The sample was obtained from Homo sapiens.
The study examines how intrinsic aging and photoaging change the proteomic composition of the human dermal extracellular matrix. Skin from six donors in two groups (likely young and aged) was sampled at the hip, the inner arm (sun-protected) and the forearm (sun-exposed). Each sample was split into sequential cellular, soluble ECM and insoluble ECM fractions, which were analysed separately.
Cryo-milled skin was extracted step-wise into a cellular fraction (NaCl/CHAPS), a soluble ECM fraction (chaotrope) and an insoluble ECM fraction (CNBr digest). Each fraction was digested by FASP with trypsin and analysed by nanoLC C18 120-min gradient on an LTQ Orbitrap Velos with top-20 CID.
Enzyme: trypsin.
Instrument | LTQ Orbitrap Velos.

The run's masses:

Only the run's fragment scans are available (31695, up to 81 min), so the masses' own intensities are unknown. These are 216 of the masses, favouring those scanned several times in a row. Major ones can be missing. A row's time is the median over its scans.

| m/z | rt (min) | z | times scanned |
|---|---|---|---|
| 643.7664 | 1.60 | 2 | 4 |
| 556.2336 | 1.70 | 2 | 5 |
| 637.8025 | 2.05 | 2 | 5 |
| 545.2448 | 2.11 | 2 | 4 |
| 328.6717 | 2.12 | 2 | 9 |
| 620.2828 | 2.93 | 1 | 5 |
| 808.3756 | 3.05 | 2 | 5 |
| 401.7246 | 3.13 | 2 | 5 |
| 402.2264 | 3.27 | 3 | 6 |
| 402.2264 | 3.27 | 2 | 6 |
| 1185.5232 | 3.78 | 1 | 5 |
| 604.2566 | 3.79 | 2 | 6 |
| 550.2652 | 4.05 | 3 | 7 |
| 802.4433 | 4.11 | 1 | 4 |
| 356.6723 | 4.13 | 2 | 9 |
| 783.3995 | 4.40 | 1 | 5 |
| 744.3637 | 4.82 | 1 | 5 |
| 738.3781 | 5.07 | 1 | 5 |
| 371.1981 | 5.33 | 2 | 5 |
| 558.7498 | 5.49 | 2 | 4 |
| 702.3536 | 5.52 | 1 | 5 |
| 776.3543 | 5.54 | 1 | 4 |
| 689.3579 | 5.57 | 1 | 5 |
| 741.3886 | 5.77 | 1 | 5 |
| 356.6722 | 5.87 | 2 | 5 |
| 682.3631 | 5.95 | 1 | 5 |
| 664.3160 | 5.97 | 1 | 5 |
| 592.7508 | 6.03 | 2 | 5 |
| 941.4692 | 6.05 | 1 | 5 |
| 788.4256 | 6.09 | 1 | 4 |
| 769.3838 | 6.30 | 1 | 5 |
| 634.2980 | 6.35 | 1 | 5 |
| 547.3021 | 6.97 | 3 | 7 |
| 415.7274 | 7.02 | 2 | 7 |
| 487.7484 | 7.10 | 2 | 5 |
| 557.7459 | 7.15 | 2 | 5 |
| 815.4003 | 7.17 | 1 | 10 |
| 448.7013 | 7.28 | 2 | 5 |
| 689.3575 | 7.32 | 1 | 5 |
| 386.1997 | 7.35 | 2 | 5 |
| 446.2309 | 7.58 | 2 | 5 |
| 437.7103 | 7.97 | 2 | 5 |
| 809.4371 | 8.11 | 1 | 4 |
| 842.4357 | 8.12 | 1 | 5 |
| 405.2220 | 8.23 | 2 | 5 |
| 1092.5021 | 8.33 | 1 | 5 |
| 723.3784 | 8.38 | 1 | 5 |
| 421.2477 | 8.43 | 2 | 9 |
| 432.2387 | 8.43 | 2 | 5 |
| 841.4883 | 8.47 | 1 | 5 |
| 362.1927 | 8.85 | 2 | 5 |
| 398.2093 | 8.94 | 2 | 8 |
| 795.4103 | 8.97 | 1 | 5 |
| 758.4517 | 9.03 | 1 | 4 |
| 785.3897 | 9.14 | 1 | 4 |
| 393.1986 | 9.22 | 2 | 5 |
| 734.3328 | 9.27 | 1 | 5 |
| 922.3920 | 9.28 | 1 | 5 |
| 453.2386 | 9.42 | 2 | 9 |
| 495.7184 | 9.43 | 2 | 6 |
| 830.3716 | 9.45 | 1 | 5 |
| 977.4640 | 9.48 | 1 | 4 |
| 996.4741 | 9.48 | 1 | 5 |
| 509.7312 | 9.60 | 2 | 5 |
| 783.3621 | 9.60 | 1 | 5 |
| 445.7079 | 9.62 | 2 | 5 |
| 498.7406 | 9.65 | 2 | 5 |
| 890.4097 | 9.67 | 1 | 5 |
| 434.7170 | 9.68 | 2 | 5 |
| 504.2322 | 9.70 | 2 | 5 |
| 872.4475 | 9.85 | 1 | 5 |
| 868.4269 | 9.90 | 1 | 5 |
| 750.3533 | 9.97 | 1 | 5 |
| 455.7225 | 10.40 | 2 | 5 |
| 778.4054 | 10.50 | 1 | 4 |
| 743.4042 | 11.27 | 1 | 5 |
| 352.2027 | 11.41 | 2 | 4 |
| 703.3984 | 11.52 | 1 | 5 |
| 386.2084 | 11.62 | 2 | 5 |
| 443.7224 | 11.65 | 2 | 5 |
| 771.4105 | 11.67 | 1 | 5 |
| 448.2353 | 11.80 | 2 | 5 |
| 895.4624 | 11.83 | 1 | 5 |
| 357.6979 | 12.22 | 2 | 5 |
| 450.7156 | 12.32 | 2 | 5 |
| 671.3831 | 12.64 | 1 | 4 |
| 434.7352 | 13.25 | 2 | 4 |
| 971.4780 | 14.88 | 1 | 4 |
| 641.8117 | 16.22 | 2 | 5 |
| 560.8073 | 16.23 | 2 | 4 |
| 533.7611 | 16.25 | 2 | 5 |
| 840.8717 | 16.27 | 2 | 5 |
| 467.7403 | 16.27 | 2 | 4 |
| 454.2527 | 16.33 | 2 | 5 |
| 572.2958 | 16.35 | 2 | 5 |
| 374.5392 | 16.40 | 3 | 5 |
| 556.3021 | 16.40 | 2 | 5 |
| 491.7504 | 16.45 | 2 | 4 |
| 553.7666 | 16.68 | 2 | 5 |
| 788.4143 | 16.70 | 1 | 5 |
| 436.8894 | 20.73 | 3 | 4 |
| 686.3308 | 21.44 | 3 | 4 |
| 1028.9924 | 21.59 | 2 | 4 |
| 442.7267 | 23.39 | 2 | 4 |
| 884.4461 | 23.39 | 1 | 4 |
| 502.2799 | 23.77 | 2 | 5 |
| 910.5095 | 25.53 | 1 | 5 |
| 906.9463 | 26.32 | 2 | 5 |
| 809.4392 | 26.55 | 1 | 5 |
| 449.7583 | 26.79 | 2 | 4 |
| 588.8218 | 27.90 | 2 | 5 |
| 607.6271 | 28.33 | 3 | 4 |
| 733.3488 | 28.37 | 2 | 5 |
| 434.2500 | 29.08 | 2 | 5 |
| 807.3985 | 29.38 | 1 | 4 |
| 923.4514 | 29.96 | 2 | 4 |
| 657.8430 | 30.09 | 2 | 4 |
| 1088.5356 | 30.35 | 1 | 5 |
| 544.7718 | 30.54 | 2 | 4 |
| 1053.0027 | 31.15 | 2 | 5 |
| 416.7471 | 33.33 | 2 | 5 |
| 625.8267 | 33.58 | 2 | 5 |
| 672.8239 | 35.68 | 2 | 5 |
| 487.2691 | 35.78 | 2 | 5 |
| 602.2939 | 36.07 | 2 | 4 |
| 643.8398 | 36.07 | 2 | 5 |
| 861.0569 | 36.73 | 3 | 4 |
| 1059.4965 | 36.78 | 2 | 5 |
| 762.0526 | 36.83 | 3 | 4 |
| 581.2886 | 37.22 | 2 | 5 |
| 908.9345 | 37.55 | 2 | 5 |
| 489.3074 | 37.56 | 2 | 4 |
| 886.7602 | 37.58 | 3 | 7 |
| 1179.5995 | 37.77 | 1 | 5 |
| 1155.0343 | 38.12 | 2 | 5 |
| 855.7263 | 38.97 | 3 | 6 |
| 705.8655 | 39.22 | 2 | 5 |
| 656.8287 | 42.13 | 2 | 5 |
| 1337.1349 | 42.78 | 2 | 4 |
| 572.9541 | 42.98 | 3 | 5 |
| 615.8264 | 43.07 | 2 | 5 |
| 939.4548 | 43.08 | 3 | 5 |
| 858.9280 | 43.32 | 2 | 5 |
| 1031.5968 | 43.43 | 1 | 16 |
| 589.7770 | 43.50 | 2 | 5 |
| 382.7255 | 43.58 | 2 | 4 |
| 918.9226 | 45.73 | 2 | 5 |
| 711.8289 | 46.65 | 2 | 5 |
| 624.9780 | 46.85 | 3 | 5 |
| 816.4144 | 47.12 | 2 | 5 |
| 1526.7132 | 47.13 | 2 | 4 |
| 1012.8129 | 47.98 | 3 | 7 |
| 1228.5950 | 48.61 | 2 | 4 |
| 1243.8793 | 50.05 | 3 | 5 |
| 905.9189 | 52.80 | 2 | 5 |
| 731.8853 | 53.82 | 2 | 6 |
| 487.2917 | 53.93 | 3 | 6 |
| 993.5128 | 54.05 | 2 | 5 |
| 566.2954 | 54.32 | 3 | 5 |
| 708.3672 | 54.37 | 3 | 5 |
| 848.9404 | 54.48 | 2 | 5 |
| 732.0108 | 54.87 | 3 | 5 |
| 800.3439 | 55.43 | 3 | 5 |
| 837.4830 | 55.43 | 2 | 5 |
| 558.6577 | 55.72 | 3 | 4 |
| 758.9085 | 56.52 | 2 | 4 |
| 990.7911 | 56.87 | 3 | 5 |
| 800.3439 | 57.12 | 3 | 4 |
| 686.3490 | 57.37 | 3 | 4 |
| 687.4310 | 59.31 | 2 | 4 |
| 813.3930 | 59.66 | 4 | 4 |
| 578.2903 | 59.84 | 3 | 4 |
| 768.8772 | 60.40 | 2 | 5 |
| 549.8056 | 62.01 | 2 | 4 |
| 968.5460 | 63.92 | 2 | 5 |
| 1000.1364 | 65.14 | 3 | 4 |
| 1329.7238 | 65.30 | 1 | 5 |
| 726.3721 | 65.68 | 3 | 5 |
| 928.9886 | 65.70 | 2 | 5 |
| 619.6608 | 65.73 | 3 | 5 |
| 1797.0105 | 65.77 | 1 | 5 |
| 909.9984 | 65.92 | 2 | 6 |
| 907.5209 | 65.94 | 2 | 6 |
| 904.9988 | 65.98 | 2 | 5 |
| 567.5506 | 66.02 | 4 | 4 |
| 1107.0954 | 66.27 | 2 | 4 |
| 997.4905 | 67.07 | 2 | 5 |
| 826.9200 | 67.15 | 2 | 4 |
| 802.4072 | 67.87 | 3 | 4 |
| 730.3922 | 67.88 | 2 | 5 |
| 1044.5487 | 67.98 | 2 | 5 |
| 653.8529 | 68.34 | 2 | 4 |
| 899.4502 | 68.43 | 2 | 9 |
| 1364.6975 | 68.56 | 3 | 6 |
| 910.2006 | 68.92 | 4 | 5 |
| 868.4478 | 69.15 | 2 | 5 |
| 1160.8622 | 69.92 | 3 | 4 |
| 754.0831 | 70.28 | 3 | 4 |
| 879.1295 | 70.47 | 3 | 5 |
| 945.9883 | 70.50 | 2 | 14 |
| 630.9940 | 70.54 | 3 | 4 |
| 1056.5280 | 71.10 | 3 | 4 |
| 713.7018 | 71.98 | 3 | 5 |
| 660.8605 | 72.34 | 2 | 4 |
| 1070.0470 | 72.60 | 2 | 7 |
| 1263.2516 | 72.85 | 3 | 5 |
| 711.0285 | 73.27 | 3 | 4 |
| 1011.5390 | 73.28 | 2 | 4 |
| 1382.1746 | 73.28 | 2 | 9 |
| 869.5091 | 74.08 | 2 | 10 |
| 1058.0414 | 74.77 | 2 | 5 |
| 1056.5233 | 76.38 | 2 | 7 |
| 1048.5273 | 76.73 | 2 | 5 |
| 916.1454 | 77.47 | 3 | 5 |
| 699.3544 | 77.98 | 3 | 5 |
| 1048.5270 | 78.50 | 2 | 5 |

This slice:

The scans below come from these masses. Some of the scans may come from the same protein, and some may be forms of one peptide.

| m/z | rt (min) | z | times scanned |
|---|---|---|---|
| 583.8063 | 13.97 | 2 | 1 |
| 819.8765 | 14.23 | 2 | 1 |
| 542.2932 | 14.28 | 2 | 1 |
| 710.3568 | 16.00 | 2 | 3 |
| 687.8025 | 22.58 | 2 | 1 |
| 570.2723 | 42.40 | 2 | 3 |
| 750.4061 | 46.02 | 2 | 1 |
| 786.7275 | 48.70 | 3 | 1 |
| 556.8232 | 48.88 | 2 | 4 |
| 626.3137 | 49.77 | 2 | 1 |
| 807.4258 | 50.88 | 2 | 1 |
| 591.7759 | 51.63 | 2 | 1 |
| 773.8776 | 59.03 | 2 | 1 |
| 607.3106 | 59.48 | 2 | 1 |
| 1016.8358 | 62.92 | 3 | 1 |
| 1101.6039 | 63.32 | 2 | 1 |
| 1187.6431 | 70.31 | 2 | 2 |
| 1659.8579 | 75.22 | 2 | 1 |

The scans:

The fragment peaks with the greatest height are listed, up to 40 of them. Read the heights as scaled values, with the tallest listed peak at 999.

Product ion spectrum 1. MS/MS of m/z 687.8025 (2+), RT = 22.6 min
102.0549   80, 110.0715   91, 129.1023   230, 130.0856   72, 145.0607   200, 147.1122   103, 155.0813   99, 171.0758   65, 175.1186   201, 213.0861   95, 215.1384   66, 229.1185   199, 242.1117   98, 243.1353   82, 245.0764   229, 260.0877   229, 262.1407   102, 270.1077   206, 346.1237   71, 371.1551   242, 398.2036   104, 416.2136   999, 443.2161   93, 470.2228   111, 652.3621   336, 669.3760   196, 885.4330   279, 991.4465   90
Fragment ions:
147.1122  y1 +K
262.1407  y2 +D
416.2136  y4 +PG
885.4330  y9
443.2161  y9 2+
145.0607  b2 +SG
260.0877  b3 +D
129.1023  y1-H2O
130.0856  y1-NH3
398.2036  y4-H2O
155.0813  int. PG
229.1185  int. EV
242.1117  int. PGS
245.0764  int. DE
270.1077  int. PGD
346.1237  int. DET
371.1551  int. PGSE
470.2228  int. PGSEV
102.0549  imm. E
Putative IDs:
#1 SGDETPGSEVPGDK - 90%

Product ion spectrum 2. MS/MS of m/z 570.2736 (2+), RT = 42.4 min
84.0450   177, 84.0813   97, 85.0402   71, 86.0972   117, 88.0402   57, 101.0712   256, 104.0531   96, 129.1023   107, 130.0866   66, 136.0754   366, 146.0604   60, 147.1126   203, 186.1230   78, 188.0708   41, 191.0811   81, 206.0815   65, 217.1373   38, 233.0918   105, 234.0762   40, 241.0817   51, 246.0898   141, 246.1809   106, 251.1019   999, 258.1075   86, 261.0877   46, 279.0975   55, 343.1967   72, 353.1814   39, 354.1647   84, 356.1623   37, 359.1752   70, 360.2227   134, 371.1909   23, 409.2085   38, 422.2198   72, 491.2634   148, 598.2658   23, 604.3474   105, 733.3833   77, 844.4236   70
Fragment ions:
147.1126  y1 +K
246.1809  y2 +V
360.2227  y3 +N
491.2634  y4 +M
604.3474  y5 +L
733.3833  y6 +E
279.0975  b2 +DY
129.1023  y1-H2O
130.0866  y1-NH3
343.1967  y3-NH3
844.4236  y7-NH3
422.2198  y7-H2O 2+
261.0877  b2-H2O
88.0402  a1
251.1019  a2
246.0898  int. MN
258.1075  int. QE
353.1814  int. QEL-H2O
359.1752  int. LMN
371.1909  int. QEL
84.0450  imm. E-H2O
84.0813  imm. K-NH3
86.0972  imm. L/I
101.0712  imm. Q
104.0531  imm. M
136.0754  imm. Y
Putative IDs:
#1 DYQELMNVK - 99%

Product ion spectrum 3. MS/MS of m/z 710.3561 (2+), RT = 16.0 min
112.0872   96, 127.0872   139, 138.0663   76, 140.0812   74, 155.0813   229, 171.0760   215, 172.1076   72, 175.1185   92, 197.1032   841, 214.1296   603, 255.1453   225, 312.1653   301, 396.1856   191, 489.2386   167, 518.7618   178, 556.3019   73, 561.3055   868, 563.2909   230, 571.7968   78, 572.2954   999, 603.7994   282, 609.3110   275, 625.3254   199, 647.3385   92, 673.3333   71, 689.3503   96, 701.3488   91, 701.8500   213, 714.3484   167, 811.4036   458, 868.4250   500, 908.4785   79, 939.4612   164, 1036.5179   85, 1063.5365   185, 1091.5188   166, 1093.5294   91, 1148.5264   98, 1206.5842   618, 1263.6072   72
Fragment ions:
175.1185  y1 +R
609.3110  y4 +YDR
171.0760  b1 +[Acetyl]-Q
625.3254  b6
811.4036  b7 +W
1063.5365  y8-H2O
701.3488  precursor-H2O 2+
701.8500  precursor-NH3 2+
112.0872  imm. R-NH3
Putative IDs:
#1 [Acetyl]-QPASAKWYDRR - 85%

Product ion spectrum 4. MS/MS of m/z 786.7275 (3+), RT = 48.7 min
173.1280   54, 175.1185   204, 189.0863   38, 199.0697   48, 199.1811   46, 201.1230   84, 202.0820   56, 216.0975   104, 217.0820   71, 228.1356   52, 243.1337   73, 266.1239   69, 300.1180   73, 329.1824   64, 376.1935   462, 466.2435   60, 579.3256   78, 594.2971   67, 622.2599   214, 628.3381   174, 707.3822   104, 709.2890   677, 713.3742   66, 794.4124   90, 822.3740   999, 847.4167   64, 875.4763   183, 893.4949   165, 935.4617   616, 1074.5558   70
Fragment ions:
175.1185  y1 +R
376.1935  y3 +NS
622.2599  y5 +MD
709.2890  y6 +S
822.3740  y7 +L
935.4617  y8 +I
201.1230  b2 +IS
329.1824  b3 +Q
579.3256  b5 +IH
707.3822  b6 +Q
794.4124  b7 +S
893.4949  b8 +V
875.4763  b8-H2O
173.1280  a2
189.0863  int. TD-CO
199.0697  int. TD-H2O
202.0820  int. NS
216.0975  int. SQ
217.0820  int. TD
266.1239  int. HQ
466.2435  int. SQIH
Putative IDs:
#1 ISQIHQSVTDTNVILSMDNSR - 99%

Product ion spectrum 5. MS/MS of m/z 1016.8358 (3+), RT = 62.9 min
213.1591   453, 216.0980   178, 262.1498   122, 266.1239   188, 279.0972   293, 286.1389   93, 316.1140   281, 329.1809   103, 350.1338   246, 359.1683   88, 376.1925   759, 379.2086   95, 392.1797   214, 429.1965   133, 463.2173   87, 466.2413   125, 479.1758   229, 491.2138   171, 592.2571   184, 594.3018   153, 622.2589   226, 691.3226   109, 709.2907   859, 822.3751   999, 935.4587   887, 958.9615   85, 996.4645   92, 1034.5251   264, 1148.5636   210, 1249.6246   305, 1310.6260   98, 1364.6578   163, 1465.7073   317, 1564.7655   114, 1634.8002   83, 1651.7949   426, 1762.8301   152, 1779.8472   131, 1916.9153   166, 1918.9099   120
Compared with scan 4, the neutral mass is about 690.32 Da heavier. Recurring here: scan 4's y3, y5, y6, y7 and y8.
Fragment ions:
262.1498  y2 +SR
376.1925  y3 +N
491.2138  y4 +D
622.2589  y5 +M
709.2907  y6 +S
822.3751  y7 +L
935.4587  y8 +I
1034.5251  y9 +V
1148.5636  y10 +N
1249.6246  y11 +T
1364.6578  y12 +D
1465.7073  y13 +T
1564.7655  y14 +V
1651.7949  y15 +S
1779.8472  y16 +Q
1916.9153  y17 +H
958.9615  y17 2+
213.1591  b2 +VL
691.3226  b6
359.1683  y3-NH3
1762.8301  y16-NH3
216.0980  int. SQ
266.1239  int. HQ
279.0972  int. YD
316.1140  int. DAE
329.1809  int. ISQ
350.1338  int. YDA
379.2086  int. QIH
392.1797  int. LYD
429.1965  int. DAEI
463.2173  int. LYDA
466.2413  int. SQIH
479.1758  int. YDAE
Putative IDs:
#1 VLYDAEISQIHQSVTDTNVILSMDNSR - 99%

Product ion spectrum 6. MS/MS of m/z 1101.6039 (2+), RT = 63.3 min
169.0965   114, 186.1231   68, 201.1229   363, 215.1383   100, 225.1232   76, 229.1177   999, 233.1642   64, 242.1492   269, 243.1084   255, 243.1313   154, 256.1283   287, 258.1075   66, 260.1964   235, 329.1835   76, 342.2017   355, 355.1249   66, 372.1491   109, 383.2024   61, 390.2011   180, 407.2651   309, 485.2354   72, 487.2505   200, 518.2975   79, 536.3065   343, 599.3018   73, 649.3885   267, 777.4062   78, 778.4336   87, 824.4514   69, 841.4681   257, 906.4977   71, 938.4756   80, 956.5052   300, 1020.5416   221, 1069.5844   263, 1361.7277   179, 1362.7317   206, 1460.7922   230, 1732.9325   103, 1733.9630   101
Fragment ions:
260.1964  y2 +LK
407.2651  y3 +F
536.3065  y4 +E
649.3885  y5 +I
778.4336  y6 +E
906.4977  y7 +Q
1020.5416  y8 +N
1361.7277  y11 +DLL
1460.7922  y12 +V
1732.9325  y14 +SK[Carbamidomethyl]
229.1177  b2 +VE
342.2017  b3 +L
841.4681  b7
956.5052  b8 +D
1069.5844  b9 +L
777.4062  b13 2+
518.2975  y4-H2O
824.4514  b7-NH3
201.1229  a2
215.1383  int. EL-CO
225.1232  int. EL-H2O
242.1492  int. LQ
243.1084  int. NQ
243.1313  int. EL
258.1075  int. QE
329.1835  int. LQS
372.1491  int. NQE
390.2011  int. IEF
485.2354  int. LNQE
487.2505  int. SK[Carbamidomethyl]VD
1362.7317  y11 isotope
Putative IDs:
#1 VELQSK[Carbamidomethyl]VDLLNQEIEFLK - 75%

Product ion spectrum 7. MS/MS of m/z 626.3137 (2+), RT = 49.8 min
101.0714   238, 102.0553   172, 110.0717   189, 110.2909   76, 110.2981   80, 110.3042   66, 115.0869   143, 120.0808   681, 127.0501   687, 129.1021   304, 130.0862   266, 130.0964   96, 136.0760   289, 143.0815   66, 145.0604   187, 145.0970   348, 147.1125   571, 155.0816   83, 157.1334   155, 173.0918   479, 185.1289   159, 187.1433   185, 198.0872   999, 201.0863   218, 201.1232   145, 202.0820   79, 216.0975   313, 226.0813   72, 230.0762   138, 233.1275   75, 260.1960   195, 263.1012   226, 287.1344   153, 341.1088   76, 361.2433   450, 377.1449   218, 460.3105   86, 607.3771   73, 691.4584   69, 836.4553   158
Fragment ions:
147.1125  y1 +K
260.1960  y2 +L
361.2433  y3 +T
460.3105  y4 +V
607.3771  y5 +F
836.4553  y7 +ND
145.0604  b1 +[Carbamyl]-T
216.0975  b2 +A
287.1344  b3 +A
129.1021  y1-H2O
130.0862  y1-NH3
198.0872  b2-H2O
115.0869  int. AA-CO
143.0815  int. AA
173.0918  int. AE-CO
201.0863  int. AE
201.1232  int. VT
202.0820  int. ND-CO
230.0762  int. ND
263.1012  int. DF
377.1449  int. NDF
102.0553  imm. E
120.0808  imm. F
Putative IDs:
#1 [Carbamyl]-TAAENDFVTLK - 90%

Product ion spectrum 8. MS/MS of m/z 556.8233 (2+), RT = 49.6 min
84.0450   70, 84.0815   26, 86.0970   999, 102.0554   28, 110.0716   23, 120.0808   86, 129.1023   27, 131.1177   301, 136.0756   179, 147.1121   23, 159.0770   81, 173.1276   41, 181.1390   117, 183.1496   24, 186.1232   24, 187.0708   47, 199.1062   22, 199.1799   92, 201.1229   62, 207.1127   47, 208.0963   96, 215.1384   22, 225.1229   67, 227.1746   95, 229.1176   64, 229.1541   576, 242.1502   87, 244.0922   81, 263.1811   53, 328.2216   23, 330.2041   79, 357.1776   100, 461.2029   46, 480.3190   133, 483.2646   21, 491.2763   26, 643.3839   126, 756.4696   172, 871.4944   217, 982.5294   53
Fragment ions:
181.1390  y1 +R[Label:13C(6)]
480.3190  y4 +SIV
643.3839  y5 +Y
756.4696  y6 +L
871.4944  y7 +D
242.1502  b2 +LQ
357.1776  b3 +D
263.1811  y2-NH3
982.5294  y8-NH3
491.2763  y8-H2O 2+
225.1229  b2-NH3
173.1276  int. SI-CO
201.1229  int. SI
229.1176  int. DL
244.0922  int. QD
84.0450  imm. Q-NH3
86.0970  imm. L/I
136.0756  imm. Y
Putative IDs:
#1 LQDLYSIVR[Label:13C(6)] - 99%

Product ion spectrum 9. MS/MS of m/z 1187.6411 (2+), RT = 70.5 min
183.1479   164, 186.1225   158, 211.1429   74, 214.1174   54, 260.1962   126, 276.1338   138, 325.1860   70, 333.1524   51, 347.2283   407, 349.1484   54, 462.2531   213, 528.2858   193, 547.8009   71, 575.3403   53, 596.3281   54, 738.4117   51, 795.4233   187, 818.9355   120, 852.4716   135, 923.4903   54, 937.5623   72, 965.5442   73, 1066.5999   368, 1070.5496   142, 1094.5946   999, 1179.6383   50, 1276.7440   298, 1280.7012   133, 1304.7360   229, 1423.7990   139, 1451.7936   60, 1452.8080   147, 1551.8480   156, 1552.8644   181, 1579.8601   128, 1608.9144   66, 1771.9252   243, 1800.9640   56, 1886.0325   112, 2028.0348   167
Fragment ions:
260.1962  y2 +LK
347.2283  y3 +S
462.2531  y4 +D
575.3403  y5 +I
795.4233  y7 +GY
923.4903  y8 +Q
1070.5496  y9 +F
1280.7012  y11 +PI
214.1174  b2 +NV
528.2858  b5 +GTR
738.4117  b7 +PI
852.4716  b8 +N
965.5442  b9 +L
1094.5946  b10 +E
547.8009  b10 2+
596.3281  b11 2+ +P
1304.7360  b12 +I
1451.7936  b13 +F
1579.8601  b14 +Q
818.9355  b15 2+ +G
2028.0348  b18 +YID
186.1225  a2
937.5623  a9
1066.5999  a10
1423.7990  a13
183.1479  int. PI-CO
211.1429  int. PI
276.1338  int. FQ
325.1860  int. PIN
333.1524  int. FQG
349.1484  int. QGY
Putative IDs:
#1 NVGTRPINLEPIFQGYIDSLK - 99%

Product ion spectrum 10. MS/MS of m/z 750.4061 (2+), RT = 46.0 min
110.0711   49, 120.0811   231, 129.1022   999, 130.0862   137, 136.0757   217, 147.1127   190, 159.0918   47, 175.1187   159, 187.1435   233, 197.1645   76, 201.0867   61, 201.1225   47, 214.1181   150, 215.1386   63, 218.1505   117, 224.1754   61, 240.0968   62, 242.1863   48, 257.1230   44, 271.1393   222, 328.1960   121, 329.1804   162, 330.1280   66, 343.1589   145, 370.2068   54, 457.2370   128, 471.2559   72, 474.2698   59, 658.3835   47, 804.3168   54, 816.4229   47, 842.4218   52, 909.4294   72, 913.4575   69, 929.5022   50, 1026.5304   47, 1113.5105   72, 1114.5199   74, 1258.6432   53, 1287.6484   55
Fragment ions:
147.1127  y1 +K
218.1505  y2 +A
474.2698  y4 +QQ
658.3835  y6 +AL
1258.6432  y11
242.1863  b2 +KL
471.2559  b4 +ND
842.4218  b7 +LEE
913.4575  b8 +A
457.2370  b8 2+
1026.5304  b9 +L
129.1022  y1-H2O
130.0862  y1-NH3
201.1225  y2-NH3
328.1960  y3-H2O
329.1804  y3-NH3
224.1754  b2-H2O
330.1280  int. EEA
343.1589  int. LND
370.2068  int. LQQ
Putative IDs:
#1 KLNDLEEALQQAK - 99%

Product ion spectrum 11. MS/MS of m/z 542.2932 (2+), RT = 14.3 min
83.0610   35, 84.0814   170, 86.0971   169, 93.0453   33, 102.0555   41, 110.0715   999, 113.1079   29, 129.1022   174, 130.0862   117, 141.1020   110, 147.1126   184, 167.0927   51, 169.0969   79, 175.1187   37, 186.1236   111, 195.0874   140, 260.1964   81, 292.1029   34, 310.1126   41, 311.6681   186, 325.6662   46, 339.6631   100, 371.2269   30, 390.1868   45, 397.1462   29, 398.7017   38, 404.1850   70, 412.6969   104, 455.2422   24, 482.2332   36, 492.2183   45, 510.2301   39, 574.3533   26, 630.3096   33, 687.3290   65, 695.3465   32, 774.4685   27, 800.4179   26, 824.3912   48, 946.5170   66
Fragment ions:
147.1126  y1 +K
260.1964  y2 +I
574.3533  y4 +K[Carbamidomethyl]E
774.4685  y6 +SL
946.5170  y8 +GD
195.0874  b2 +HG
310.1126  b3 +D
397.1462  b4 +S
510.2301  b5 +L
695.3465  b6 +K[Carbamidomethyl]
824.3912  b7 +E
412.6969  b7 2+
129.1022  y1-H2O
130.0862  y1-NH3
371.2269  y3-H2O
292.1029  b3-H2O
492.2183  b5-H2O
339.6631  b6-NH3 2+
404.1850  b7-NH3 2+
167.0927  a2
482.2332  a5
84.0814  imm. K-NH3
86.0971  imm. L/I
102.0555  imm. E
110.0715  imm. H
Putative IDs:
#1 HGDSLK[Carbamidomethyl]EIK - 90%

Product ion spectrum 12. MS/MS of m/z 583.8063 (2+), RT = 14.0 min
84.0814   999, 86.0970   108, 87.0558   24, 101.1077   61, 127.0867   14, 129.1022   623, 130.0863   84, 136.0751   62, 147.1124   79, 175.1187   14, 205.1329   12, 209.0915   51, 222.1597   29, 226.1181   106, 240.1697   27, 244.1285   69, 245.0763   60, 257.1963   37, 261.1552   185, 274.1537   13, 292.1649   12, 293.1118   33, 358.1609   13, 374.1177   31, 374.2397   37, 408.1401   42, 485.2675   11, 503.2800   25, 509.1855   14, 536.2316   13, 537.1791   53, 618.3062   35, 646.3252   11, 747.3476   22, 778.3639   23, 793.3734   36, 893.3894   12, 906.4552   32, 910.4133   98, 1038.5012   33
Fragment ions:
147.1124  y1 +K
261.1552  y2 +N
374.2397  y3 +I
503.2800  y4 +E
618.3062  y5 +D
747.3476  y6 +E
910.4133  y7 +Y
1038.5012  y8 +K
257.1963  b2 +KK
793.3734  b6
906.4552  b7 +I
129.1022  y1-H2O
130.0863  y1-NH3
244.1285  y2-NH3
485.2675  y4-H2O
893.3894  y7-NH3
240.1697  b2-NH3
646.3252  b5-H2O
101.1077  a1
358.1609  int. DEI
374.1177  int. EDE
408.1401  int. YED
536.2316  int. KYED
537.1791  int. YEDE
84.0814  imm. K-NH3
86.0970  imm. L/I
87.0558  imm. N
136.0751  imm. Y
Putative IDs:
#1 KKYEDEINK - 99%

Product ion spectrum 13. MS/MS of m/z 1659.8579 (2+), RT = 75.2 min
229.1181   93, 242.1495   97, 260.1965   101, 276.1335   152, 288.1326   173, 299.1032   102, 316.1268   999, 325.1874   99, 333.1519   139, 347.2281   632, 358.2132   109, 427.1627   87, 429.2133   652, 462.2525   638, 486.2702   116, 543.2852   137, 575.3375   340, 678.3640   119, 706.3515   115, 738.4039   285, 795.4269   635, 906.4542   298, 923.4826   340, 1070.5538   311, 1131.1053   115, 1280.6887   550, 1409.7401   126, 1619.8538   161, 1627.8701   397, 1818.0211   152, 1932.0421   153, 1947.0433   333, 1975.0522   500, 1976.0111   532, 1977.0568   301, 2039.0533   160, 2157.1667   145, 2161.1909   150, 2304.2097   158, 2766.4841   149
Compared with scan 9, this peptide measures about 944.43 Da heavier. Recurring here: scan 9's y2, y3, y4, y5, y7, y8, y9 and y11. Shifted by that mass: that scan's b10 to 2039.0533 (b17 here).
Fragment ions:
260.1965  y2 +LK
347.2281  y3 +S
462.2525  y4 +D
575.3375  y5 +I
738.4039  y6 +Y
795.4269  y7 +G
923.4826  y8 +Q
1070.5538  y9 +F
1280.6887  y11 +PI
1409.7401  y12 +E
2161.1909  y19
316.1268  b2 +WE
429.2133  b3 +L
2039.0533  b17
906.4542  y8-NH3
1619.8538  y14-NH3
1975.0522  b17-CH4SO
288.1326  a2
1627.8701  precursor-CH4SO 2+
229.1181  int. ID
242.1495  int. LQ
276.1335  int. FQ
325.1874  int. PIN
358.2132  int. PIF
486.2702  int. PIFQ
706.3515  int. PIFQGY
Putative IDs:
#1 WELLQQM[Oxidation]NVGTRPINLEPIFQGYIDSLK - 90%

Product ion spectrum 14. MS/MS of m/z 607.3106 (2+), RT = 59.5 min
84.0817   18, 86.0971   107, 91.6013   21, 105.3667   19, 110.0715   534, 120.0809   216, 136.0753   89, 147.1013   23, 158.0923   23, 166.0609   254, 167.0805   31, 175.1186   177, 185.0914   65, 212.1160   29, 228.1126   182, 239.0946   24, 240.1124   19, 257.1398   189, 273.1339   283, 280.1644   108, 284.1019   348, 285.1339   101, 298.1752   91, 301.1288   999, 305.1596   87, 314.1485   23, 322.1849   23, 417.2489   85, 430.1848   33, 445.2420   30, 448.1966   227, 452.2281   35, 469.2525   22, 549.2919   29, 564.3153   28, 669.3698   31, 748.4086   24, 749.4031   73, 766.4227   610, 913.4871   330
Fragment ions:
175.1186  y1 +R
322.1849  y2 +F
469.2525  y3 +F
669.3698  y5 +SL
766.4227  y6 +P
913.4871  y7 +F
301.1288  b2 +YH
448.1966  b3 +F
158.0923  y1-NH3
305.1596  y2-NH3
452.2281  y3-NH3
748.4086  y6-H2O
749.4031  y6-NH3
430.1848  b3-H2O
167.0805  int. PS-H2O
185.0914  int. PS
257.1398  int. HF-CO
280.1644  int. PSL-H2O
285.1339  int. HF
298.1752  int. PSL
445.2420  int. FPSL
86.0971  imm. L/I
110.0715  imm. H
120.0809  imm. F
136.0753  imm. Y
Putative IDs:
#1 YHFPSLFFR - 99%

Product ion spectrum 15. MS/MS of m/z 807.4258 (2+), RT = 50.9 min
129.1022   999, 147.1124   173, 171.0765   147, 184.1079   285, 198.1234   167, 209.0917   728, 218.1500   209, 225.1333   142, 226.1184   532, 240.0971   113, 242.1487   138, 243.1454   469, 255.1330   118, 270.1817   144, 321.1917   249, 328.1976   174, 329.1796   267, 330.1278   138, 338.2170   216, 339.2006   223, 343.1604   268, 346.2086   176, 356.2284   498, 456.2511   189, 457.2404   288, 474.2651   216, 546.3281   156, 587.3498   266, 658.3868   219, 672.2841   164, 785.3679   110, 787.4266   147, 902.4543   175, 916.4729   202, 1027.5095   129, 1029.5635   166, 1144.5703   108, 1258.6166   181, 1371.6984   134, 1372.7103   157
Against scan 10, this peptide measures about 114.04 Da heavier. Shared peaks include scan 10's y1, y2, y4, y6 and y11. Moved by the same mass: that scan's b2 to 356.2284 (b3 here), b8 to 1027.5095 (b9 here).
Fragment ions:
147.1124  y1 +K
218.1500  y2 +A
346.2086  y3 +Q
474.2651  y4 +Q
587.3498  y5 +L
658.3868  y6 +A
787.4266  y7 +E
916.4729  y8 +E
1029.5635  y9 +L
1144.5703  y10 +D
1258.6166  y11 +N
1371.6984  y12 +L
243.1454  b2 +NK
356.2284  b3 +L
1027.5095  b9
129.1022  y1-H2O
328.1976  y3-H2O
329.1796  y3-NH3
457.2404  y4-NH3
225.1333  b2-H2O
226.1184  b2-NH3
338.2170  b3-H2O
339.2006  b3-NH3
242.1487  int. LQ
330.1278  int. EEA
343.1604  int. LND
1372.7103  y12 isotope
Putative IDs:
#1 NKLNDLEEALQQAK - 99%

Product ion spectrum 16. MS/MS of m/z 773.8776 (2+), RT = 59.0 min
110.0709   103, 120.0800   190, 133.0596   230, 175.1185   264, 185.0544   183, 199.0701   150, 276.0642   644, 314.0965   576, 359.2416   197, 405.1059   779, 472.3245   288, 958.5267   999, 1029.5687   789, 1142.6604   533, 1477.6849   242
Fragment ions:
175.1185  y1 +R
359.2416  y3 +LA
472.3245  y4 +L
958.5267  y9
1029.5687  y10 +A
1142.6604  y11 +L
276.0642  b2 +DC[Carbamidomethyl]
405.1059  b3 +E
Putative IDs:
#1 DC[Carbamidomethyl]ELAGSVQDLLAR - 99%

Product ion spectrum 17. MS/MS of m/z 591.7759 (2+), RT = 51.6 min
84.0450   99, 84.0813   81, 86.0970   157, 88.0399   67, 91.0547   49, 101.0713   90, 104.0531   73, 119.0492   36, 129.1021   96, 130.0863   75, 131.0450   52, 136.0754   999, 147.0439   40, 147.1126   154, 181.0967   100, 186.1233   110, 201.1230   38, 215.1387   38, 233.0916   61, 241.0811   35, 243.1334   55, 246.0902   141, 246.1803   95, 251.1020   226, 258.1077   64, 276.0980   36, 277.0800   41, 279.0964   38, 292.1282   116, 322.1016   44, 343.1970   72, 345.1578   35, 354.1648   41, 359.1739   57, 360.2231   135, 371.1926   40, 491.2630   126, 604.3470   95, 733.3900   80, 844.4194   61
Compared with scan 2, this peptide measures about 43.00 Da heavier. Shared peaks include that scan's y1, y2, y3, y4, y5 and y6. Moved by the same mass: scan 2's b2 to 322.1016.
Fragment ions:
147.1126  y1 +K
246.1803  y2 +V
360.2231  y3 +N
491.2630  y4 +M
604.3470  y5 +L
733.3900  y6 +E
322.1016  b2 +[Carbamyl]-DY
129.1021  y1-H2O
130.0863  y1-NH3
343.1970  y3-NH3
844.4194  y7-NH3
131.0450  a1
215.1387  int. EL-CO
243.1334  int. EL
246.0902  int. MN
258.1077  int. QE
292.1282  int. YQ
345.1578  int. MNV
359.1739  int. LMN
371.1926  int. QEL
84.0450  imm. E-H2O
84.0813  imm. K-NH3
86.0970  imm. L/I
88.0399  imm. D
101.0713  imm. Q
104.0531  imm. M
136.0754  imm. Y
Putative IDs:
#1 [Carbamyl]-DYQELMNVK - 85%

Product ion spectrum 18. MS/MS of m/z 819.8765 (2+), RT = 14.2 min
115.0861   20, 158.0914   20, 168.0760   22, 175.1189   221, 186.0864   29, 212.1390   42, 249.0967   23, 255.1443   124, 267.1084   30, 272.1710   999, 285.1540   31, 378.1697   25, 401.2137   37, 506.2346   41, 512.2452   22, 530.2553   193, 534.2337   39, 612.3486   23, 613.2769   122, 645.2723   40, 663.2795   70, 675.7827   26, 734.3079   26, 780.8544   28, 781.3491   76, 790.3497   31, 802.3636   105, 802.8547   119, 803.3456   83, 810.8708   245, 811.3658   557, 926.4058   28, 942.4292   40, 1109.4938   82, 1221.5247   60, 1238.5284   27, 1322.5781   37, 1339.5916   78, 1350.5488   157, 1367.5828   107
Fragment ions:
175.1189  y1 +R
272.1710  y2 +P
401.2137  y3 +E
530.2553  y4 +E
645.2723  y5 +D
613.2769  y10 2+
186.0864  b2 +QG
285.1540  b3 +V
1109.4938  b10
1238.5284  b11 +E
1367.5828  b12 +E
255.1443  y2-NH3
512.2452  y4-H2O
942.4292  y8-NH3
168.0760  b2-H2O
534.2337  b5-NH3
663.2795  b6-NH3
734.3079  b7-NH3
1221.5247  b11-NH3
1350.5488  b12-NH3
675.7827  b12-NH3 2+
158.0914  a2
1339.5916  a12
810.8708  precursor-H2O 2+
811.3658  precursor-NH3 2+
249.0967  int. EH-H2O
267.1084  int. EH
Putative IDs:
#1 QGVEHEASRDEEPR - 99%

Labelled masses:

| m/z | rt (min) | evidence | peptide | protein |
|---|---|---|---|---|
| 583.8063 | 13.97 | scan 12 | KKYEDEINK | KRT2 (or a close relative) |
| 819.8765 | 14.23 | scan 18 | QGVEHEASRDEEPR | LYPD3 |
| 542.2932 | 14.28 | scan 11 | HGDSLK[Carbamidomethyl]EIK | KRT2 (or a close relative) |
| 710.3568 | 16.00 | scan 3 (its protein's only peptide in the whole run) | [Acetyl]-QPASAKWYDRR | PTGES3 (rests on one peptide) |
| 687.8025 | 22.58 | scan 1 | SGDETPGSEVPGDK | HNRNPUL2 |
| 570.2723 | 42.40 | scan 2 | DYQELMNVK | KRT2 (or a close relative) |
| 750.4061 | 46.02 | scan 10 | KLNDLEEALQQAK | KRT2 (or a close relative) |
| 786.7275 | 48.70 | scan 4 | ISQIHQSVTDTNVILSMDNSR | KRT2 (or a close relative) |
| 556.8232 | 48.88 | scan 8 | LQDLYSIVR[Label:13C(6)] | COL18A1 |
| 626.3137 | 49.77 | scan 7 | [Carbamyl]-TAAENDFVTLK | KRT2 (or a close relative) |
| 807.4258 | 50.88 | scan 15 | NKLNDLEEALQQAK | KRT2 (or a close relative) |
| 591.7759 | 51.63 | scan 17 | [Carbamyl]-DYQELMNVK | KRT2 (or a close relative) |
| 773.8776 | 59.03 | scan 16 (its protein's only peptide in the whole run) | DC[Carbamidomethyl]ELAGSVQDLLAR | TNN (rests on one peptide) |
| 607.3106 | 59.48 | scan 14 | YHFPSLFFR | COL18A1 |
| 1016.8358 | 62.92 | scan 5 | VLYDAEISQIHQSVTDTNVILSMDNSR | KRT2 (or a close relative) |
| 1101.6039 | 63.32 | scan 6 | VELQSK[Carbamidomethyl]VDLLNQEIEFLK (uncertain) | KRT2 (or a close relative), if the peptide is right |
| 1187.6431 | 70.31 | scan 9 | NVGTRPINLEPIFQGYIDSLK | KRT2 (or a close relative) |
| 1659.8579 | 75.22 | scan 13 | WELLQQM[Oxidation]NVGTRPINLEPIFQGYIDSLK | KRT2 (or a close relative) |

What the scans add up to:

- Scans 2, 4, 5, 7, 9, 10, 11, 12, 13, 15 and 17: 10 peptides of Keratin, type II cytoskeletal 2 epidermal (KRT2, P35908). These scans cover residues 210-237, 266-274, 276-286, 315-341, 385-393, 440-453 and 462-470 of its 639 residues. 2 of the peptides could also come from a close relative. Scan 6 may belong here too.
- Scans 8 and 14: 2 peptides of Collagen alpha-1(XVIII) chain (COL18A1, P39060). These scans cover residues 497-505 and 1625-1633 of its 1754 residues.